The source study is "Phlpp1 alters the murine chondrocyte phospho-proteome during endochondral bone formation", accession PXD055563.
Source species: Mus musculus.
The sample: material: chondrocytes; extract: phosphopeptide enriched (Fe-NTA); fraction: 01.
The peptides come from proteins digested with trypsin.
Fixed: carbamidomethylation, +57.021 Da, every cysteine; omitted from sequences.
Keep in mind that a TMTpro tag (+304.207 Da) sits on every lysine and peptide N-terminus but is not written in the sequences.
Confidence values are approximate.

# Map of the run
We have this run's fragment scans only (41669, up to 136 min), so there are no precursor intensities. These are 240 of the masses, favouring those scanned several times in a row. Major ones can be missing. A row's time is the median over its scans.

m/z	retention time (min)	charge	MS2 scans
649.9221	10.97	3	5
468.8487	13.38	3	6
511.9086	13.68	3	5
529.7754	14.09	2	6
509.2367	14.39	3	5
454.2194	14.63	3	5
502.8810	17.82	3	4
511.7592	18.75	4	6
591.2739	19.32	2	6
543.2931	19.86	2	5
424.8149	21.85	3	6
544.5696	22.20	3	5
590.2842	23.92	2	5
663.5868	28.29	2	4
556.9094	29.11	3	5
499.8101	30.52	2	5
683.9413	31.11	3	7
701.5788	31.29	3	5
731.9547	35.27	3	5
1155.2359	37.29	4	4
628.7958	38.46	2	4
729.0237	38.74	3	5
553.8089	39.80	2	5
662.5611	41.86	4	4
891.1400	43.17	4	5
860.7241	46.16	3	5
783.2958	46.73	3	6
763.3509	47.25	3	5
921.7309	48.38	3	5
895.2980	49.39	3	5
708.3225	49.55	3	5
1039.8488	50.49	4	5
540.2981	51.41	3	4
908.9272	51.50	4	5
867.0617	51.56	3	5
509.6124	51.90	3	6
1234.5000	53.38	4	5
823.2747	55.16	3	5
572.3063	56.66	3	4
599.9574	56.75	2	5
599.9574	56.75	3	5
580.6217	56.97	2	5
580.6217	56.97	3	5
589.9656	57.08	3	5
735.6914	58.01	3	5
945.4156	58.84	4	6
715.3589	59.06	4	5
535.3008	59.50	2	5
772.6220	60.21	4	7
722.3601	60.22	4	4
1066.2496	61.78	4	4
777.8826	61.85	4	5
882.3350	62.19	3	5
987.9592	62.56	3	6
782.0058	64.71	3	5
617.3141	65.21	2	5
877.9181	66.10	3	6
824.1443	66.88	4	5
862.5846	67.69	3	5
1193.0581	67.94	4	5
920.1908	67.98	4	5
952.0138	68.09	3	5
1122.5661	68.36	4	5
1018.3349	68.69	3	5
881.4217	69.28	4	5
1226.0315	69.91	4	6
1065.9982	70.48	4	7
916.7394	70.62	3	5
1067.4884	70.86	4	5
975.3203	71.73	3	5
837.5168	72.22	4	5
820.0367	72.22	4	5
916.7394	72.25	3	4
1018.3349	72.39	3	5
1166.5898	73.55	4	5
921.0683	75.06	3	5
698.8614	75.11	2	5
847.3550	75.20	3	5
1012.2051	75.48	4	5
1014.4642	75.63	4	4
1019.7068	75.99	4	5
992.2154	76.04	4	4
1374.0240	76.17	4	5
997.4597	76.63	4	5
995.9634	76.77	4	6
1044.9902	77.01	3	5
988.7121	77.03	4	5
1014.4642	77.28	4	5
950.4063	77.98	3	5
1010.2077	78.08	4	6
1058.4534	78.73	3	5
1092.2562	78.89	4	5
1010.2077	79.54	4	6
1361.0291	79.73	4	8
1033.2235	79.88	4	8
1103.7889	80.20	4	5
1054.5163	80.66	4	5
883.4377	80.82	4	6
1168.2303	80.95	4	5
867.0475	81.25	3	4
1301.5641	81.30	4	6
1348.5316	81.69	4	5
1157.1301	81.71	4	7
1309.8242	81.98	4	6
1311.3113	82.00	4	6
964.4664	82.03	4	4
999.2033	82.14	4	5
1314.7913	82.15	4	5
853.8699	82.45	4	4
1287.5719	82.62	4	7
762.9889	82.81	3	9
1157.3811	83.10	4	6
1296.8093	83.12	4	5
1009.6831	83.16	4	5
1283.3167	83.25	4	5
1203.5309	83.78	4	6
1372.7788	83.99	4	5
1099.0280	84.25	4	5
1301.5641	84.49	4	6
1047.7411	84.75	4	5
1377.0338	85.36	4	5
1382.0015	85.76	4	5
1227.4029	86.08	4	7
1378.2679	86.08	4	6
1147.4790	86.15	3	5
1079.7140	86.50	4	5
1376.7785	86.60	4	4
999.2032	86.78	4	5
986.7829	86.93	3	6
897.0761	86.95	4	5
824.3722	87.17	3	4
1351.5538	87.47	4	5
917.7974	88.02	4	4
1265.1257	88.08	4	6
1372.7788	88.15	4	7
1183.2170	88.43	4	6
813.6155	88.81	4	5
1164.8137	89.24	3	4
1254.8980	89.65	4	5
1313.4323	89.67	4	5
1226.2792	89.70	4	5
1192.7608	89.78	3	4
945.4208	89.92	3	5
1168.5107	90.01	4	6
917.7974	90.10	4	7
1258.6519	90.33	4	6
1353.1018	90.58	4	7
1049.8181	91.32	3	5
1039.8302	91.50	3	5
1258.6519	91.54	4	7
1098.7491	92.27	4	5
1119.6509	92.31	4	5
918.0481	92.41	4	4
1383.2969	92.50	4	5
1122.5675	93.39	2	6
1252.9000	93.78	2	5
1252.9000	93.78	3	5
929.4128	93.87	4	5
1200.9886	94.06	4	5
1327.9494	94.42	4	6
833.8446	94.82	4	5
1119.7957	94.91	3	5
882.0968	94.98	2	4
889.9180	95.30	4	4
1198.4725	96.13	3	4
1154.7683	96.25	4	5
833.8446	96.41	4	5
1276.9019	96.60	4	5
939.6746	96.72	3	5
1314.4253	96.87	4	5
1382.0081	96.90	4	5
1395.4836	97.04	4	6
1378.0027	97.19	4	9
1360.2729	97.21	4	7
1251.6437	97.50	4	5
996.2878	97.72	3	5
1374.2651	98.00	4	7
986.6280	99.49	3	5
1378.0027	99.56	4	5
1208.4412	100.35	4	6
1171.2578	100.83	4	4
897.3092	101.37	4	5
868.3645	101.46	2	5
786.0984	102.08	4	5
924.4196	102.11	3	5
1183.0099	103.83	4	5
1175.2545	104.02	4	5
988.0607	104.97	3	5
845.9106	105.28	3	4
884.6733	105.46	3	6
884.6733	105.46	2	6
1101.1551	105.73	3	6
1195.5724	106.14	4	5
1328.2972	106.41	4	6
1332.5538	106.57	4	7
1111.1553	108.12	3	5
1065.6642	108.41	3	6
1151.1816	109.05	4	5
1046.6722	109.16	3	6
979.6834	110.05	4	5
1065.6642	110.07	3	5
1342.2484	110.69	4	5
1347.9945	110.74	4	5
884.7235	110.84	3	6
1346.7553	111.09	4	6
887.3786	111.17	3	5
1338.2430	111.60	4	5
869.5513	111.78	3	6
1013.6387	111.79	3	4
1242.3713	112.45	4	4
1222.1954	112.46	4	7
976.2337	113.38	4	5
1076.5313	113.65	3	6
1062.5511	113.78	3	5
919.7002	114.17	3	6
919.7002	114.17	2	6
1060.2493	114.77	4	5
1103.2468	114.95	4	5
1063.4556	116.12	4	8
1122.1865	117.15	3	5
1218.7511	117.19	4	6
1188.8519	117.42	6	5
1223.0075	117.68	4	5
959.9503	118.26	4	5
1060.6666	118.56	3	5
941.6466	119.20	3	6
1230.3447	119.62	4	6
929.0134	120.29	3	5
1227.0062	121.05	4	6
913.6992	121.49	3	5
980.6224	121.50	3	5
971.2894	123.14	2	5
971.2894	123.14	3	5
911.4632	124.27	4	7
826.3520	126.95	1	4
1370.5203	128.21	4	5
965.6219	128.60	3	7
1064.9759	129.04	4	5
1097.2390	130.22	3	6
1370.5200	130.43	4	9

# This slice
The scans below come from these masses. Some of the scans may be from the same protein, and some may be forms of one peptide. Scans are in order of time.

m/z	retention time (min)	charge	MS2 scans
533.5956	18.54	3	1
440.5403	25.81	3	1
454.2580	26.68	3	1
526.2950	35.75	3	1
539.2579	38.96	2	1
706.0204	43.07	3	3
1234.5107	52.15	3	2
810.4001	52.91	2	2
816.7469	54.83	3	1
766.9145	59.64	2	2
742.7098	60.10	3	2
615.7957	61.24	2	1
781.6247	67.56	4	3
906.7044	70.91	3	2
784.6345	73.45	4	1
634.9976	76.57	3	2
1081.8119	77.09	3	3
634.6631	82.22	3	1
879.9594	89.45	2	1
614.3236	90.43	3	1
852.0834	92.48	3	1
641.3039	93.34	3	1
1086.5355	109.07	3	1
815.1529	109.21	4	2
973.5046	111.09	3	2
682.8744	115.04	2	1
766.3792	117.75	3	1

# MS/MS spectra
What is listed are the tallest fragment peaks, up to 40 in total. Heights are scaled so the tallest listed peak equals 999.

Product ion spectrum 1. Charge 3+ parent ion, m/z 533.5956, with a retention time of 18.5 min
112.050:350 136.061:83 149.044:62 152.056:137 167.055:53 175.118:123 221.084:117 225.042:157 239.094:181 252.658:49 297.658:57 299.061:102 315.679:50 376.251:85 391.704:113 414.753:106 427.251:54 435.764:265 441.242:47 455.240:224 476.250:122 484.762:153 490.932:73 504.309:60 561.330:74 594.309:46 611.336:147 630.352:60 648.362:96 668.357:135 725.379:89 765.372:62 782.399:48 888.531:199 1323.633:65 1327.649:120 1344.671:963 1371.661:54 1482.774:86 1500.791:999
Proposed peptide: AQGSAGGGPGGS[Phospho]RR
ID confidence: 0.99
Peak identities:
y1 175.118
b1 376.251
y9-H3PO4^2 391.704
b2 504.309
b3 561.330
y6-H3PO4 611.336
b4-H2O 630.352
b4 648.362
y7-H3PO4 668.357
y8-H3PO4 725.379
y9-H3PO4 782.399

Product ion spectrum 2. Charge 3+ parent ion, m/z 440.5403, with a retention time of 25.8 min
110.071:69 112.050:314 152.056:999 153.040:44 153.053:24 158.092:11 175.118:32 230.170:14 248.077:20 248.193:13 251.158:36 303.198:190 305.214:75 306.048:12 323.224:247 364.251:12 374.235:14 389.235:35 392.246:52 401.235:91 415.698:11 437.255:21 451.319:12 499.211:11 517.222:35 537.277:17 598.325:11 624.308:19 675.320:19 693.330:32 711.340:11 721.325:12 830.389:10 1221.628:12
Proposed peptide: SHS[Phospho]SSQFR
ID confidence: 0.85
Peak identities:
Imm-H 110.071
y1-NH3 158.092
y1 175.118
intact tag 305.214
a1 364.251
b1 392.246
y7-H3PO4^2 415.698
y4 537.277
b3-H3PO4 598.325
y5 624.308
y6-H3PO4 693.330
y7-H3PO4 830.389

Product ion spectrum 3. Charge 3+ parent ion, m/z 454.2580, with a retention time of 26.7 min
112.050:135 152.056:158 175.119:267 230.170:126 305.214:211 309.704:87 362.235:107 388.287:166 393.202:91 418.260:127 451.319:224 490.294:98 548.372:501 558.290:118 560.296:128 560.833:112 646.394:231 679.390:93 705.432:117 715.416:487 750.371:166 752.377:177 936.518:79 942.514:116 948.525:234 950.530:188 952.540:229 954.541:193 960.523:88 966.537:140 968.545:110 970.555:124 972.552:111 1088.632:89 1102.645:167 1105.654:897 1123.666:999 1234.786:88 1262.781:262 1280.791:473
Proposed peptide: GT[Phospho]GGRPK
ID confidence: 0.55
Peak identities:
intact tag 305.214
b1 362.235
y1 451.319
y2 548.372
b5-H3PO4 715.416

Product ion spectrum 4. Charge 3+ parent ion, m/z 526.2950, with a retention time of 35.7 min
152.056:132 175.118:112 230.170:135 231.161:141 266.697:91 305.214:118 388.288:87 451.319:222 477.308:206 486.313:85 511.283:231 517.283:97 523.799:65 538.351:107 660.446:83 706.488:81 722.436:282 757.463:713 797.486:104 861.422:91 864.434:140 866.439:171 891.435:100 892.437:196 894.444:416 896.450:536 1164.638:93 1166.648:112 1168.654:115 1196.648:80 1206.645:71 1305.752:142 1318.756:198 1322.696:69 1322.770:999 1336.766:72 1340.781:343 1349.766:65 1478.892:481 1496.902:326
Proposed peptide: RVQS[Phospho]PSSK
ID confidence: 0.98
Peak identities:
b1^2 231.161
intact tag 305.214
y1 451.319
y2 538.351
a3 660.446
y4 722.436
b4-H3PO4 757.463

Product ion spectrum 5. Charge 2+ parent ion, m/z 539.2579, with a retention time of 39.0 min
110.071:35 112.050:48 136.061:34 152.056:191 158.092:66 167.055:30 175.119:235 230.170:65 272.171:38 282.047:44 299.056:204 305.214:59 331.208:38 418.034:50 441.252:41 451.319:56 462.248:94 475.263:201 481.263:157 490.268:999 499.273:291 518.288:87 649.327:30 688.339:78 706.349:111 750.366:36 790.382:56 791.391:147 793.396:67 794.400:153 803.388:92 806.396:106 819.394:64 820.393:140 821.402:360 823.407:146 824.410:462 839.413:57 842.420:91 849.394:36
Proposed peptide: GSS[Phospho]MGVR
ID confidence: 0.60
Not ruled out: GS[Phospho]SMGVR (prob. 0.40)
The doubt is over which residue is modified.
Peak identities for the leading candidate:
y1-NH3 158.092
y1 175.119
intact tag 305.214
y3 331.208
y4 462.248
p-H3PO4^2 490.268
b3-H3PO4 518.288
b4-H3PO4 649.327
b5-H3PO4 706.349

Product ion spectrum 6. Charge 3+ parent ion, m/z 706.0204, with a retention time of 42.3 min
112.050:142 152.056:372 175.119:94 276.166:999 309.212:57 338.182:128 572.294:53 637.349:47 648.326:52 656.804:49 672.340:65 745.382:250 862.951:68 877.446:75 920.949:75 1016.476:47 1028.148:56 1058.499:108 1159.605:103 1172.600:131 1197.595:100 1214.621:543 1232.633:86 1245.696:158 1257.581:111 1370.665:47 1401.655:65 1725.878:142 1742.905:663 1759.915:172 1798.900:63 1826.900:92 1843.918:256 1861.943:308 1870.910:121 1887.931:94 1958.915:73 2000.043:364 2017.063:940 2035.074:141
Proposed peptide: RRSESS[Phospho]GNLPSVADTR
ID confidence: 0.35
Not ruled out: RRSES[Phospho]SGNLPSVADTR (prob. 0.35); RRS[Phospho]ESSGNLPSVADTR (prob. 0.20)
The doubt is over which residue is modified.
Peak identities for the leading candidate:
y1 175.119
y2 276.166
b2^2 309.212
b9-H3PO4^2 637.349
y6 648.326
y7 745.382
b14^2 920.949
y14-H3PO4 1401.655
b14-H3PO4 1742.905

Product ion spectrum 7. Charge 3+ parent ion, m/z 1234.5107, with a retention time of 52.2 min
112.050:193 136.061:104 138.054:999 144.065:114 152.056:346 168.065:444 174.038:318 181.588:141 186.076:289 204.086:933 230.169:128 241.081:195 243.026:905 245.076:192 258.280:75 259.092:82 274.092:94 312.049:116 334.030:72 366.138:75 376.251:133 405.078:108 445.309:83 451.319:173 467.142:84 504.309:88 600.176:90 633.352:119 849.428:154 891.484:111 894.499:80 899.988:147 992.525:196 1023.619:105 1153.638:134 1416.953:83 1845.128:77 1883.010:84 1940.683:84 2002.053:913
Proposed peptide: not identified

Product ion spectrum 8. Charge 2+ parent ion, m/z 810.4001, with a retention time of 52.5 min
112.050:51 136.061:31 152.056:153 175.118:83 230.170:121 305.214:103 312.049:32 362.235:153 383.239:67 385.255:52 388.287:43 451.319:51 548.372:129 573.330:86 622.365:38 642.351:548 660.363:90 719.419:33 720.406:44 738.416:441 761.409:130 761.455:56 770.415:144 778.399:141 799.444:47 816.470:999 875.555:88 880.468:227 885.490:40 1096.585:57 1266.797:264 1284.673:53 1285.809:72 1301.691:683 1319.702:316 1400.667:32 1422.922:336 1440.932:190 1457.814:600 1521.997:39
Proposed peptide: GPNS[Phospho]PPPGM[Oxidation]PLR
ID confidence: 0.90
Peak identities:
y1 175.118
intact tag 305.214
b1 362.235
y3 385.255
b3 573.330
y6-CH4SO 622.365
b4-H3PO4 642.351
y7-CH4SO 719.419
p-H3PO4^2 761.409
p-CH4SO^2 778.399
y8-CH4SO 816.470
y8 880.468

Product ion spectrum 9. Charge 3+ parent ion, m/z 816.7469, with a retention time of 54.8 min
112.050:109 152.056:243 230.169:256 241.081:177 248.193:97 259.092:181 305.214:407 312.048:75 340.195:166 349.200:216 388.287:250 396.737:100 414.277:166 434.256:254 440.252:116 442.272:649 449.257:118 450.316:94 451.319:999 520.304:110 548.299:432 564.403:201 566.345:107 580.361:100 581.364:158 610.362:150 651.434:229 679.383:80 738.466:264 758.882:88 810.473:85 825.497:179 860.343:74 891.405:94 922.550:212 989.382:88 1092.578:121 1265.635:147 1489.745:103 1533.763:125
Proposed peptide: HPASLSSSGSSGS[Phospho]PSSSIK
ID confidence: 0.25
Not ruled out: HPAS[Phospho]LSSSGSSGSPSSSIK (prob. 0.25); HPASLS[Phospho]SSGSSGSPSSSIK (prob. 0.15); HPASLSS[Phospho]SGSSGSPSSSIK (prob. 0.10)
The doubt is over which residue is modified.
Peak identities for the leading candidate:
intact tag 305.214
b4-H2O^2 340.195
b4^2 349.200
b5-H2O^2 396.737
a1 414.277
b6-H2O^2 440.252
b1 442.272
b6^2 449.257
y1 451.319
y2 564.403
b3 610.362
y3 651.434
b4-H2O 679.383
y4 738.466
b5 810.473
y5 825.497
y6 922.550

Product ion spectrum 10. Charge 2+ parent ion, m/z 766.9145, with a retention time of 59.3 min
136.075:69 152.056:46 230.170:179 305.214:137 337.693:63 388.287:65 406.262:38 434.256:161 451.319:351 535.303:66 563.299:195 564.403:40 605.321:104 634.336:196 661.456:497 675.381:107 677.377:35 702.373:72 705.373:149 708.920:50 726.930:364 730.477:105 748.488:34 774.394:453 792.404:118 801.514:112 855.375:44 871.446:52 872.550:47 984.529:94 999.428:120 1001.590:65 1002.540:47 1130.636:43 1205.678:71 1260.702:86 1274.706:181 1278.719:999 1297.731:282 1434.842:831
Proposed peptide: EEAAS[Phospho]PLK
ID confidence: 0.99
Peak identities:
intact tag 305.214
a1 406.262
b1 434.256
y1 451.319
a2 535.303
b2 563.299
y2 564.403
b3 634.336
y3 661.456
a4 677.377
b4 705.373
y4-H3PO4 730.477
b5-H3PO4 774.394
y5-H3PO4 801.514
b6-H3PO4 871.446
y6-H3PO4 872.550
b7-H3PO4 984.529
y7-H3PO4 1001.590

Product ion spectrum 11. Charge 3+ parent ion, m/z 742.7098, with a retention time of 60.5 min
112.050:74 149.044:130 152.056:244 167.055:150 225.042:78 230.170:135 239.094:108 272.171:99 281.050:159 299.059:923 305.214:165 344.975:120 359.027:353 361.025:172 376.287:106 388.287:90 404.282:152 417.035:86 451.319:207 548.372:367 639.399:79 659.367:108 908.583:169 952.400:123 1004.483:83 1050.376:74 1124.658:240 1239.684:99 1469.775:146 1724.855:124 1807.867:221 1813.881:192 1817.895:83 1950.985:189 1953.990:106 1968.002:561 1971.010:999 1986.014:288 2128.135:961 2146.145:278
Proposed peptide: VAS[Phospho]DTEDTDRITSK
ID confidence: 0.95
Not ruled out: VASDT[Phospho]EDTDRITSK (prob. 0.05)
The doubt is over which residue is modified.
Peak identities for the leading candidate:
intact tag 305.214
a1 376.287
b1 404.282
y1 451.319
y3 639.399
b4-H3PO4 659.367
y5 908.583
b7-H3PO4 1004.483
y7 1124.658
y8 1239.684
y10 1469.775
y13-H3PO4 1724.855

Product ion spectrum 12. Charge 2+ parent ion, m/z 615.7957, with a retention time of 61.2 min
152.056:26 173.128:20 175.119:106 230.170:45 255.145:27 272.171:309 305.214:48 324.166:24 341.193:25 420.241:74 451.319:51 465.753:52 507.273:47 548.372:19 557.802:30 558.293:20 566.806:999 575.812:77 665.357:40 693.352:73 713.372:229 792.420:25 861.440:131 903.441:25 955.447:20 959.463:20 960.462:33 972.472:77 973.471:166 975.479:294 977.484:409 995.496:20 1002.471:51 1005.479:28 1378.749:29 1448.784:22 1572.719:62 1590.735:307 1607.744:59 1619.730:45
Proposed peptide: DSWVS[Phospho]PR
ID confidence: 0.99
Peak identities:
y1 175.119
y2-NH3 255.145
y2 272.171
intact tag 305.214
y3-H3PO4 341.193
b1 420.241
b2 507.273
p-H3PO4^2 566.806
a3 665.357
b3 693.352
y6-H3PO4 713.372
b4 792.420
b5-H3PO4 861.440

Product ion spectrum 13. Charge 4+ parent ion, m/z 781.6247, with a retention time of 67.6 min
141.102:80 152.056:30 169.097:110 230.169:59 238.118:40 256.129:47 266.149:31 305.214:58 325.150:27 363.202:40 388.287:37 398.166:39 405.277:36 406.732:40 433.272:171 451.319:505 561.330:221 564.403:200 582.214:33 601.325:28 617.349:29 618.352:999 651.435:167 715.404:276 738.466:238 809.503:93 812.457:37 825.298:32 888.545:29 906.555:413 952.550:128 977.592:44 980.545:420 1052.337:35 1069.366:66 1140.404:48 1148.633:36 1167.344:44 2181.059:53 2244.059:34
Proposed peptide: QQGPPPAPANDS[Phospho]DNEEDAPASSLK
ID confidence: 0.99
Peak identities:
int PA-CO 141.102
int PA 169.097
int PAS-H2O 238.118
int PAS 256.129
int PPA 266.149
intact tag 305.214
int PPPA 363.202
int PAND 398.166
a1 405.277
b1 433.272
y1 451.319
b2 561.330
y2 564.403
b3-NH3 601.325
b3 618.352
y3 651.435
b4 715.404
y4 738.466
y5 809.503
b5 812.457
y6-H2O 888.545
y6 906.555
a7 952.550
y7 977.592
b7 980.545
b9 1148.633

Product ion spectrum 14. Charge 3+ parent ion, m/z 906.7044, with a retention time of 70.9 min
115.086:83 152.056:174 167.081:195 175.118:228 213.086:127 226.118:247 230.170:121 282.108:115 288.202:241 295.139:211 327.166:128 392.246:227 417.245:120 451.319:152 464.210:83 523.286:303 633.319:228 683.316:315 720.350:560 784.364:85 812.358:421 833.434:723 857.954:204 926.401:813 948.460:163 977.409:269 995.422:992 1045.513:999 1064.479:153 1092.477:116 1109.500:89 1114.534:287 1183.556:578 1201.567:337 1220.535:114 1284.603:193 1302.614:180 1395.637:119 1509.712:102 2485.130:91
Proposed peptide: SMCENS[Phospho]PQTSS[Phospho]PDLSSEELR
ID confidence: 0.95
Peak identities:
y1 175.118
int PD 213.086
int PQ 226.118
y2 288.202
int PQT 327.166
b1 392.246
y3 417.245
b2 523.286
y5 633.319
b3 683.316
y6 720.350
a4 784.364
b4 812.358
y7 833.434
b5 926.401
y8 948.460
b6-H3PO4 995.422
y9 1045.513
b7-H3PO4 1092.477
y10-H3PO4 1114.534
y11-H3PO4 1201.567
b8-H3PO4 1220.535
y12-H3PO4 1302.614

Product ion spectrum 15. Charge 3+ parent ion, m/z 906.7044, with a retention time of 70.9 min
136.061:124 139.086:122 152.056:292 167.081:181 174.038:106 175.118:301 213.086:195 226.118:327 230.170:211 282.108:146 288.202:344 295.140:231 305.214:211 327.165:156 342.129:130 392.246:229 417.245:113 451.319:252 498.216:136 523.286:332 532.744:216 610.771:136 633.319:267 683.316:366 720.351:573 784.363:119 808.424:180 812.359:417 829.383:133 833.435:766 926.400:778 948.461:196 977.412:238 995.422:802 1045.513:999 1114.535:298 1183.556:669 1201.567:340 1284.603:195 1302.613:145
The same precursor as scan 14 and at about the same time. Shared peaks include scan 14's y1, y2, y3, y5, y6, y7, y8 and y9.
Proposed peptide: SMCENS[Phospho]PQTSS[Phospho]PDLSSEELR
ID confidence: 0.95
Peak identities:
y1 175.118
int PD 213.086
int PQ 226.118
y2 288.202
intact tag 305.214
int PQT 327.165
b1 392.246
y3 417.245
b2 523.286
y5 633.319
b3 683.316
y6 720.351
a4 784.363
b4 812.359
y7 833.435
b5 926.400
y8 948.461
b6-H3PO4 995.422
y9 1045.513
y10-H3PO4 1114.535
y11-H3PO4 1201.567
y12-H3PO4 1302.613

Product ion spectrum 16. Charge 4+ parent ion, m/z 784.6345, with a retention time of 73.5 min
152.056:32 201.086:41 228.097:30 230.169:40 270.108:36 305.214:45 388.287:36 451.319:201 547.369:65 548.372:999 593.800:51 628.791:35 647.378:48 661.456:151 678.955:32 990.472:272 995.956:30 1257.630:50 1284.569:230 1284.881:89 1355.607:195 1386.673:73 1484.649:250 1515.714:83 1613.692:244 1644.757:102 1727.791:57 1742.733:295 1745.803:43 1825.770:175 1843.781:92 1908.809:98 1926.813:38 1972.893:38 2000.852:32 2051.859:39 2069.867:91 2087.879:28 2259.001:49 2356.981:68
Proposed peptide: RADNCS[Phospho]PVAEEETTGSAESVLPK
ID confidence: 0.99
Peak identities:
int AE 201.086
intact tag 305.214
y1 451.319
y2 548.372
b8-H3PO4^2 593.800
b3 647.378
y3 661.456
b6-H3PO4 990.472
b16-H3PO4^2 995.956
b9-H3PO4 1257.630
b8 1284.569
b9 1355.607
b10-H3PO4 1386.673
b10 1484.649
b11-H3PO4 1515.714
b11 1613.692
b12-H3PO4 1644.757
b12 1742.733
b13-H3PO4 1745.803
b13-H2O 1825.770
b13 1843.781
b14-H2O 1926.813

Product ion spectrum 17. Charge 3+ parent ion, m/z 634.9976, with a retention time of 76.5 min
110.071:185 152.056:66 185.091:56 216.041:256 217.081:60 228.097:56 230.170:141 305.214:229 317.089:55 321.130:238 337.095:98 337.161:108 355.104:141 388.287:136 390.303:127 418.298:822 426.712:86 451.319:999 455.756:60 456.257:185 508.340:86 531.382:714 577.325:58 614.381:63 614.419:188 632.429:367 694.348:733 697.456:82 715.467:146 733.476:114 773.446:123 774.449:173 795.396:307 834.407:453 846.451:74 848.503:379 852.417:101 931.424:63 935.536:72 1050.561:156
Proposed peptide: LITTDSDGTY[Phospho]K picked at isotope +1
ID confidence: 0.95
Peak identities:
Imm-Y(ph) 216.041
int TD 217.081
intact tag 305.214
a1 390.303
b1 418.298
y4^2 426.712
y1 451.319
b2 531.382
b3-H2O 614.419
b3 632.429
y2 694.348
b4-H2O 715.467
b4 733.476
y3 795.396
y4-H2O 834.407
b5 848.503
y4 852.417
b6 935.536
b7 1050.561

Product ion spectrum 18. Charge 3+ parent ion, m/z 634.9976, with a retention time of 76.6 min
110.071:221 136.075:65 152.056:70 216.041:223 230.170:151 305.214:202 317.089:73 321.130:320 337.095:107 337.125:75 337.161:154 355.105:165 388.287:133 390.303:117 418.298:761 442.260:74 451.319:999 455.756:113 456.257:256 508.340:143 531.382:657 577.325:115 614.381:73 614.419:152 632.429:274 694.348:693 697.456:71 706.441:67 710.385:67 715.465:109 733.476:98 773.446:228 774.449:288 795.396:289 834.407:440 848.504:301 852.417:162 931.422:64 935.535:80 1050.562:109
Proposed peptide: LITTDSDGTY[Phospho]K picked at isotope +1
ID confidence: 0.98
Peak identities:
Imm-Y 136.075
Imm-Y(ph) 216.041
intact tag 305.214
a1 390.303
b1 418.298
y1 451.319
b2 531.382
b3-H2O 614.419
b3 632.429
y2 694.348
b4-H2O 715.465
b4 733.476
y3 795.396
y4-H2O 834.407
b5 848.504
y4 852.417
b6 935.535
b7 1050.562

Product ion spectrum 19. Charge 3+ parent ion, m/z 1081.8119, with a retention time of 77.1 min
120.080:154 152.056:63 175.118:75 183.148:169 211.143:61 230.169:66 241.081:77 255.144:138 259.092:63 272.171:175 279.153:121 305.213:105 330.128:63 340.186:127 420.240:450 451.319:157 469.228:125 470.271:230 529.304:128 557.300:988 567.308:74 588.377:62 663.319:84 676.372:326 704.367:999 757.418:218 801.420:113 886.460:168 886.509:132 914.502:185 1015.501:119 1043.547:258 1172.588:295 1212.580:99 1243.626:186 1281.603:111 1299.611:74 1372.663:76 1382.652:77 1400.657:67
Proposed peptide: DHFPIEEAEEEDTSS[Phospho]QEESISPTPR
ID confidence: 0.80
Not ruled out: DHFPIEEAEEEDTS[Phospho]SQEESISPTPR (prob. 0.15)
The doubt is over which residue is modified.
Peak identities for the leading candidate:
Imm-F 120.080
y1 175.118
int PI-CO 183.148
int PI 211.143
int EE-H2O 241.081
y2-NH3 255.144
int EE 259.092
y2 272.171
b2^2 279.153
intact tag 305.213
int EEA 330.128
int PIE 340.186
b1 420.240
int PIEE 469.228
y4 470.271
a2 529.304
b2 557.300
a3 676.372
b3 704.367
y7 757.418
b4 801.420
y8 886.460
a5 886.509
b5 914.502
y9 1015.501
b6 1043.547
b7 1172.588
y11-H3PO4 1212.580
b8 1243.626
y12-H3PO4 1299.611
b9 1372.663
y13-H3PO4 1400.657

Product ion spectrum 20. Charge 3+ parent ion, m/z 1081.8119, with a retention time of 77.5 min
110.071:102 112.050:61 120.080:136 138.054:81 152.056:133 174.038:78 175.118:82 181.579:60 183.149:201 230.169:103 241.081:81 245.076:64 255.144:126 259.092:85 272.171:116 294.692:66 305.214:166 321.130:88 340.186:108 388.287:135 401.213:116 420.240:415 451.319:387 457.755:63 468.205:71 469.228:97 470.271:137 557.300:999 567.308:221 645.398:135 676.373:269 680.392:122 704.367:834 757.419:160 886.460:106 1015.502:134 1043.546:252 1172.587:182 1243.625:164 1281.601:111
Proposed peptide: DHFPIEEAEEEDTS[Phospho]SQEESISPTPR
ID confidence: 0.40
Not ruled out: DHFPIEEAEEEDTSS[Phospho]QEESISPTPR (prob. 0.40); DHFPIEEAEEEDT[Phospho]SSQEESISPTPR (prob. 0.20)
The doubt is over which residue is modified.
Peak identities for the leading candidate:
Imm-H 110.071
Imm-F 120.080
y1 175.118
int EE-H2O 241.081
int ED 245.076
y2-NH3 255.144
int EE 259.092
y2 272.171
intact tag 305.214
int PIE 340.186
b4^2 401.213
b1 420.240
b5^2 457.755
int PIEE 469.228
y4 470.271
b2 557.300
a3 676.373
b3 704.367
y7 757.419
y8 886.460
y9 1015.502
b6 1043.546
b7 1172.587
b8 1243.625

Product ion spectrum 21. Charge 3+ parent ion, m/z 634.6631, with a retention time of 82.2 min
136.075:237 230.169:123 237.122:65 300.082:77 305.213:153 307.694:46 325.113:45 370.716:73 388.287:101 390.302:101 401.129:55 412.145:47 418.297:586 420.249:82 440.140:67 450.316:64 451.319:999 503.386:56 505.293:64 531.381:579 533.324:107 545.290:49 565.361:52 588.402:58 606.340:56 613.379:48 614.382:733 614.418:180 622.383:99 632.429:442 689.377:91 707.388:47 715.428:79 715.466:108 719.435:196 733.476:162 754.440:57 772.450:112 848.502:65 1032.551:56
Proposed peptide: LITTDS[Phospho]DGTYK
ID confidence: 0.99
Peak identities:
Imm-Y 136.075
intact tag 305.213
y2^2 307.694
a1 390.302
b1 418.297
y1 451.319
a2 503.386
b2 531.381
y2 614.382
b3-H2O 614.418
b3 632.429
y3 715.428
b4-H2O 715.466
b4 733.476
y4-H2O 754.440
y4 772.450
b5 848.502
b7-H3PO4 1032.551

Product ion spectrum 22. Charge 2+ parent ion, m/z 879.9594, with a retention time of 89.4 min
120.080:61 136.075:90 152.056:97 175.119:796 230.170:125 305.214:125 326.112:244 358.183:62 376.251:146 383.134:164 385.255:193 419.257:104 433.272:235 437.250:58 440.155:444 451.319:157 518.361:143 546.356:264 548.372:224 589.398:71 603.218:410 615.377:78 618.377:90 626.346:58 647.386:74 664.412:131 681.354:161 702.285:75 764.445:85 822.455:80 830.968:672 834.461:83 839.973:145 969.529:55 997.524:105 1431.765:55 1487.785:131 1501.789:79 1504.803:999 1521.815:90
Proposed peptide: NLNTSYPLS[Phospho]PLR
ID confidence: 0.75
Peak identities:
Imm-Y 136.075
y1 175.119
intact tag 305.214
y3 385.255
b1 419.257
y6-H3PO4 664.412
p-H3PO4^2 830.968
b5 834.461
a6 969.529
b6 997.524

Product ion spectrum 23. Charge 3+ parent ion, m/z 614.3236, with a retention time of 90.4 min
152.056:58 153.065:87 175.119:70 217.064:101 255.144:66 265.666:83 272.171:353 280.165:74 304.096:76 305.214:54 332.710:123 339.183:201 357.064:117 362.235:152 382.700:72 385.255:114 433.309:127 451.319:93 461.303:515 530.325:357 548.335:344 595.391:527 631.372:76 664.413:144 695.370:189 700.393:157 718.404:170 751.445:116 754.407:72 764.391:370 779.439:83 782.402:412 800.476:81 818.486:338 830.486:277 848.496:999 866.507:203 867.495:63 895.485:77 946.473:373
Proposed peptide: GVSM[Oxidation]SLPSS[Phospho]PLLPR
ID confidence: 0.98
Peak identities:
y1 175.119
y2-NH3 255.144
y2 272.171
intact tag 305.214
y6-H3PO4^2 332.710
b1 362.235
y3 385.255
a2 433.309
b2 461.303
b3-H2O 530.325
b3 548.335
y5 595.391
b4-CH4SO 631.372
y6-H3PO4 664.413
b4 695.370
b5-CH4SO 718.404
y7-H3PO4 751.445
a5 754.407
b5-H2O 764.391
b5 782.402
y8-H3PO4 848.496
a6 867.495
b6 895.485
y8 946.473

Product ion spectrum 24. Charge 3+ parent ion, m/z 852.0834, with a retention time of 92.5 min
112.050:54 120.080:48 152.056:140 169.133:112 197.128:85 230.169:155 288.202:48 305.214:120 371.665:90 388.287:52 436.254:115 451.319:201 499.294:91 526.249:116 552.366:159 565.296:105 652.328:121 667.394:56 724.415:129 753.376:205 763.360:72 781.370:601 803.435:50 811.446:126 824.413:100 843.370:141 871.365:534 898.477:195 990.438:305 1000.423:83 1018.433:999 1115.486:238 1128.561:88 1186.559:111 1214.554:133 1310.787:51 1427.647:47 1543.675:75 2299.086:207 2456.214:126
Proposed peptide: GHY[Phospho]EFPVVDDLSSGDTK
ID confidence: 0.99
Peak identities:
Imm-F 120.080
int PV-CO 169.133
int PV 197.128
intact tag 305.214
b3^2 371.665
y1 451.319
b2 499.294
int PVVDD 526.249
y2 552.366
y3 667.394
y4 724.415
y5 811.446
a4 843.370
b4 871.365
y6 898.477
a5 990.438
b5-H2O 1000.423
b5 1018.433
b6 1115.486
a7 1186.559
b7 1214.554
b10 1543.675

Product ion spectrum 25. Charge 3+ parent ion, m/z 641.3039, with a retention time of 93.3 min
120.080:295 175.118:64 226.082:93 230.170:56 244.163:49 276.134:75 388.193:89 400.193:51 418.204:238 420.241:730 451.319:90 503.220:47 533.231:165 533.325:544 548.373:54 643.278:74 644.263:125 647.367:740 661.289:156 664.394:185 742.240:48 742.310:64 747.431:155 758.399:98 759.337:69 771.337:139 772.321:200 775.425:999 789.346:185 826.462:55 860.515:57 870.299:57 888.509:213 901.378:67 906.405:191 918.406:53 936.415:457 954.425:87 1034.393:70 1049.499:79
Proposed peptide: DLNQLFQQDS[Phospho]SSR
ID confidence: 0.35
Not ruled out: DLNQLFQQDSS[Phospho]SR (prob. 0.35); DLNQLFQQDSSS[Phospho]R (prob. 0.30)
The doubt is over which residue is modified.
Peak identities for the leading candidate:
Imm-F 120.080
y1 175.118
int FQ 276.134
y4-H3PO4 418.204
b1 420.241
y5-H3PO4 533.231
b2 533.325
b3 647.367
y6-H3PO4 661.289
y6-NH3 742.240
a4 747.431
b4-NH3 758.399
b4 775.425
y7-H3PO4 789.346
a5 860.515
y7-NH3 870.299
b5 888.509
y8-H3PO4 936.415
y8 1034.393
y9-H3PO4 1049.499

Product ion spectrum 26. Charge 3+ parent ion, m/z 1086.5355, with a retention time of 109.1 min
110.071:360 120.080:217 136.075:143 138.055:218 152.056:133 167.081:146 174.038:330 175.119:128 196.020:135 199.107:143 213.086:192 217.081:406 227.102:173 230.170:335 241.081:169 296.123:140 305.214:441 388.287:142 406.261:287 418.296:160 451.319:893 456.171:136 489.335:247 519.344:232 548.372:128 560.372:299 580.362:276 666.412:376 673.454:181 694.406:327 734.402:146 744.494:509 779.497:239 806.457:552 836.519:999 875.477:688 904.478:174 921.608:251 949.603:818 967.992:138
Proposed peptide: TLFLGIPDENFEDHSAPPS[Phospho]PEEK
ID confidence: 0.85
Peak identities:
Imm-H 110.071
Imm-F 120.080
int PE-CO 199.107
int PD 213.086
int PE 227.102
intact tag 305.214
b1 406.261
y1 451.319
int PDEN 456.171
b2 519.344
y2 580.362
b3 666.412
b4 779.497
y4 806.457
b5 836.519
y5-H3PO4 875.477
a6 921.608
b6 949.603

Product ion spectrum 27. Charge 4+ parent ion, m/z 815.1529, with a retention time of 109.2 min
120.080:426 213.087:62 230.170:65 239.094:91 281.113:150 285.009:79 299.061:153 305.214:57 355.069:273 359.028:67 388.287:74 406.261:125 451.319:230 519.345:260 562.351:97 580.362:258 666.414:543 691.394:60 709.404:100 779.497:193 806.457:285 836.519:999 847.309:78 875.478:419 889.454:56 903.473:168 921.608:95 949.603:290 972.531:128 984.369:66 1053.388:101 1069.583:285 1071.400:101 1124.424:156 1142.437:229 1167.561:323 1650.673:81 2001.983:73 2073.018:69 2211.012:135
Same neutral mass as scan 26, in a different charge state and at about the same time. Recurring here: that scan's b2, b3, b4, b5, b6, y1, y2 and y4.
Proposed peptide: TLFLGIPDENFEDHSAPPS[Phospho]PEEK
ID confidence: 0.99
Peak identities:
Imm-F 120.080
int PD 213.087
intact tag 305.214
b1 406.261
y1 451.319
b2 519.345
y2-H2O 562.351
y2 580.362
b3 666.414
y3-H2O 691.394
y3 709.404
b4 779.497
y4 806.457
b5 836.519
y5-H3PO4 875.478
a6 921.608
b6 949.603
y6-H3PO4 972.531
y7-H3PO4 1069.583
y7 1167.561
b15-H2O 2001.983
b16-H2O 2073.018
y17-H3PO4 2211.012

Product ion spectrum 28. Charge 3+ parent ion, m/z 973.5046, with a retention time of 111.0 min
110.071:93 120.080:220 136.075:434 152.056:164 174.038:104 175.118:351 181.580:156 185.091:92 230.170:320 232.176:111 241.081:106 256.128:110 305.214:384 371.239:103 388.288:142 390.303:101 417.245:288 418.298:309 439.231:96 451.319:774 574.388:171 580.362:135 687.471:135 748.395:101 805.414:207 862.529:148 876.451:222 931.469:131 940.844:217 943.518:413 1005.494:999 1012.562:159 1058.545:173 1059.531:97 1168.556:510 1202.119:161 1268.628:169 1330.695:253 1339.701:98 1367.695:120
Proposed peptide: IAS[Phospho]DEEIQGTKDAVIQDLER
ID confidence: 0.90
Peak identities:
y1 175.118
intact tag 305.214
a1 390.303
y3 417.245
b1 418.298
b6-H3PO4 931.469
p-H3PO4^3 940.844
y8 943.518
y9 1058.545
y19-H3PO4^2 1202.119
Likely co-fragmented peptide: WGEAGAEYVVESTGVFTTM[Oxidation]EK, charge 3, m/z 972.49; its peaks: y1 451.319, y2 580.362, b4 748.395, b5 805.414, b6 876.451, b7 1005.494, b8 1168.556

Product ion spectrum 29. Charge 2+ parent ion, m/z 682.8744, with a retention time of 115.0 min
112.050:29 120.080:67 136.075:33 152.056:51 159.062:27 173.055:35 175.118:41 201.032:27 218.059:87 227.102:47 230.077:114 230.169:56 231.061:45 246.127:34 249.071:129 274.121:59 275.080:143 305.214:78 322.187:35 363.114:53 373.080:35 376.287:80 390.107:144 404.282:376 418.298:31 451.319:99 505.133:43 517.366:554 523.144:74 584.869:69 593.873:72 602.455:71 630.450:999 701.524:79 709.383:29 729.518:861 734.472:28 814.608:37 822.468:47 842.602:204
Proposed peptide: VLLVLCGGDD
ID confidence: 0.99
Peak identities:
int GD 173.055
int CG 218.059
int GGD 230.077
y2-H2O 231.061
int LC-CO 246.127
y2 249.071
int LC 274.121
int CGG 275.080
intact tag 305.214
y4 363.114
a1 376.287
int CGGD 390.107
b1 404.282
y5-H2O 505.133
b2 517.366
y5 523.144
a3 602.455
b3 630.450
a4 701.524
b4 729.518
a5 814.608
b5 842.602

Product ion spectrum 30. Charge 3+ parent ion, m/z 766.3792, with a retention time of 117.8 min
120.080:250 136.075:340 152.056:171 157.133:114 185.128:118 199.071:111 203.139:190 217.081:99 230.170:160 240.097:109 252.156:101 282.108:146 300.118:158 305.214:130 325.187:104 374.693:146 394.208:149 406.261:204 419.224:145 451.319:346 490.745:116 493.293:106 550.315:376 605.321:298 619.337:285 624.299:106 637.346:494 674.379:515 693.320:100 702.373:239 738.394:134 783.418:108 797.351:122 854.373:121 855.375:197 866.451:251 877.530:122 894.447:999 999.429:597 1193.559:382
Proposed peptide: TSGSEQPSDPLNS[Phospho]PSLLAL
ID confidence: 0.50
Not ruled out: TSGSEQPS[Phospho]DPLNSPSLLAL (prob. 0.20); TSGSEQPSDPLNSPS[Phospho]LLAL (prob. 0.15)
The doubt is over which residue is modified.
Peak identities for the leading candidate:
y2-H2O 185.128
y2 203.139
int PSD-H2O 282.108
int PSD 300.118
intact tag 305.214
int PLN 325.187
b1 406.261
b2 493.293
b3 550.315
b4-H2O 619.337
int PSDPLN 624.299
b4 637.346
a6 866.451
b6 894.447
b9 1193.559

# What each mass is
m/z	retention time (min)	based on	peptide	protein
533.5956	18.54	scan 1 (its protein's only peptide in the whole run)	AQGSAGGGPGGS[Phospho]RR	Shf (rests on one peptide)
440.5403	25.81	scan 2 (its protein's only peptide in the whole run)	SHS[Phospho]SSQFR	Ppp2r5b (rests on one peptide)
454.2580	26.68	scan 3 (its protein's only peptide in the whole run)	GT[Phospho]GGRPK (uncertain)	Phlda3, if the peptide is right (rests on one peptide)
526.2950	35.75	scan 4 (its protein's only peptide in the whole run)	RVQS[Phospho]PSSK	Miga2 (rests on one peptide)
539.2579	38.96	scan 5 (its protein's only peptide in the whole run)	GSS[Phospho]MGVR (site uncertain)	Taok1 (rests on one peptide)
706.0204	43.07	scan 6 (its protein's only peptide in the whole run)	RRSESS[Phospho]GNLPSVADTR (site uncertain)	Akap1 (rests on one peptide)
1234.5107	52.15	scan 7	not assigned	-
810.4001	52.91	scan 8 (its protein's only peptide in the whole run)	GPNS[Phospho]PPPGM[Oxidation]PLR	Paat (rests on one peptide)
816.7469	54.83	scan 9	HPASLSSSGSSGS[Phospho]PSSSIK (only a guess)	Tanc1, if the peptide is right
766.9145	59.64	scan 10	EEAAS[Phospho]PLK	Rere
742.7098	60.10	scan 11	VAS[Phospho]DTEDTDRITSK (site uncertain)	Rere
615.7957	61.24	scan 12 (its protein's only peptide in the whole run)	DSWVS[Phospho]PR	Zzz3 (rests on one peptide)
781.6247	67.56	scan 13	QQGPPPAPANDS[Phospho]DNEEDAPASSLK	Tanc1
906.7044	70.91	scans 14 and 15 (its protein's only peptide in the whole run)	SMCENS[Phospho]PQTSS[Phospho]PDLSSEELR	Atxn3 (rests on one peptide)
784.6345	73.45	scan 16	RADNCS[Phospho]PVAEEETTGSAESVLPK	Tanc1
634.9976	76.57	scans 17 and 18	LITTDSDGTY[Phospho]K picked at isotope +1	Kiaa1549
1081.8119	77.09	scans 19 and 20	DHFPIEEAEEEDTSS[Phospho]QEESISPTPR (site uncertain)	Tanc1
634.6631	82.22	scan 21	LITTDS[Phospho]DGTYK	Kiaa1549
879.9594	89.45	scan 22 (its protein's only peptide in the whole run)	NLNTSYPLS[Phospho]PLR (uncertain)	Pla2g4a, if the peptide is right (rests on one peptide)
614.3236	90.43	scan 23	GVSM[Oxidation]SLPSS[Phospho]PLLPR	Tanc1
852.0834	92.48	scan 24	GHY[Phospho]EFPVVDDLSSGDTK	Kiaa1549
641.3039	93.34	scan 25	DLNQLFQQDS[Phospho]SSR (site uncertain)	Erc1
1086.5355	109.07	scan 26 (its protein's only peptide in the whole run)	TLFLGIPDENFEDHSAPPS[Phospho]PEEK	Map3k5 (rests on one peptide)
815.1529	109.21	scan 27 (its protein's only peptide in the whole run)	TLFLGIPDENFEDHSAPPS[Phospho]PEEK	Map3k5 (rests on one peptide)
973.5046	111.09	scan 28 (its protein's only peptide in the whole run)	IAS[Phospho]DEEIQGTKDAVIQDLER	Palld (rests on one peptide)
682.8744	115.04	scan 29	VLLVLCGGDD	Anxa4
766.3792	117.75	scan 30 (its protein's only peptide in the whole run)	TSGSEQPSDPLNS[Phospho]PSLLAL (site uncertain)	Fosb (rests on one peptide)

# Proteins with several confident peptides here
- Scans 10 and 11: 2 peptides of Arginine-glutamic acid dipeptide repeats protein (Rere, Q80TZ9). These scans cover residues 638-645 and 654-667 of its 1558 residues.
- Scans 13, 16, 19, 20 and 23: 4 peptides of Protein TANC1 (Tanc1, Q0VGY8). These scans cover residues 56-69, 262-284 and 1425-1473 of its 1856 residues. Scan 9 may belong here too.
- Scans 17, 18, 21 and 24: 2 peptides of UPF0606 protein KIAA1549 (Kiaa1549, Q68FD9). These scans cover residues 1532-1548 and 1608-1618 of its 1940 residues.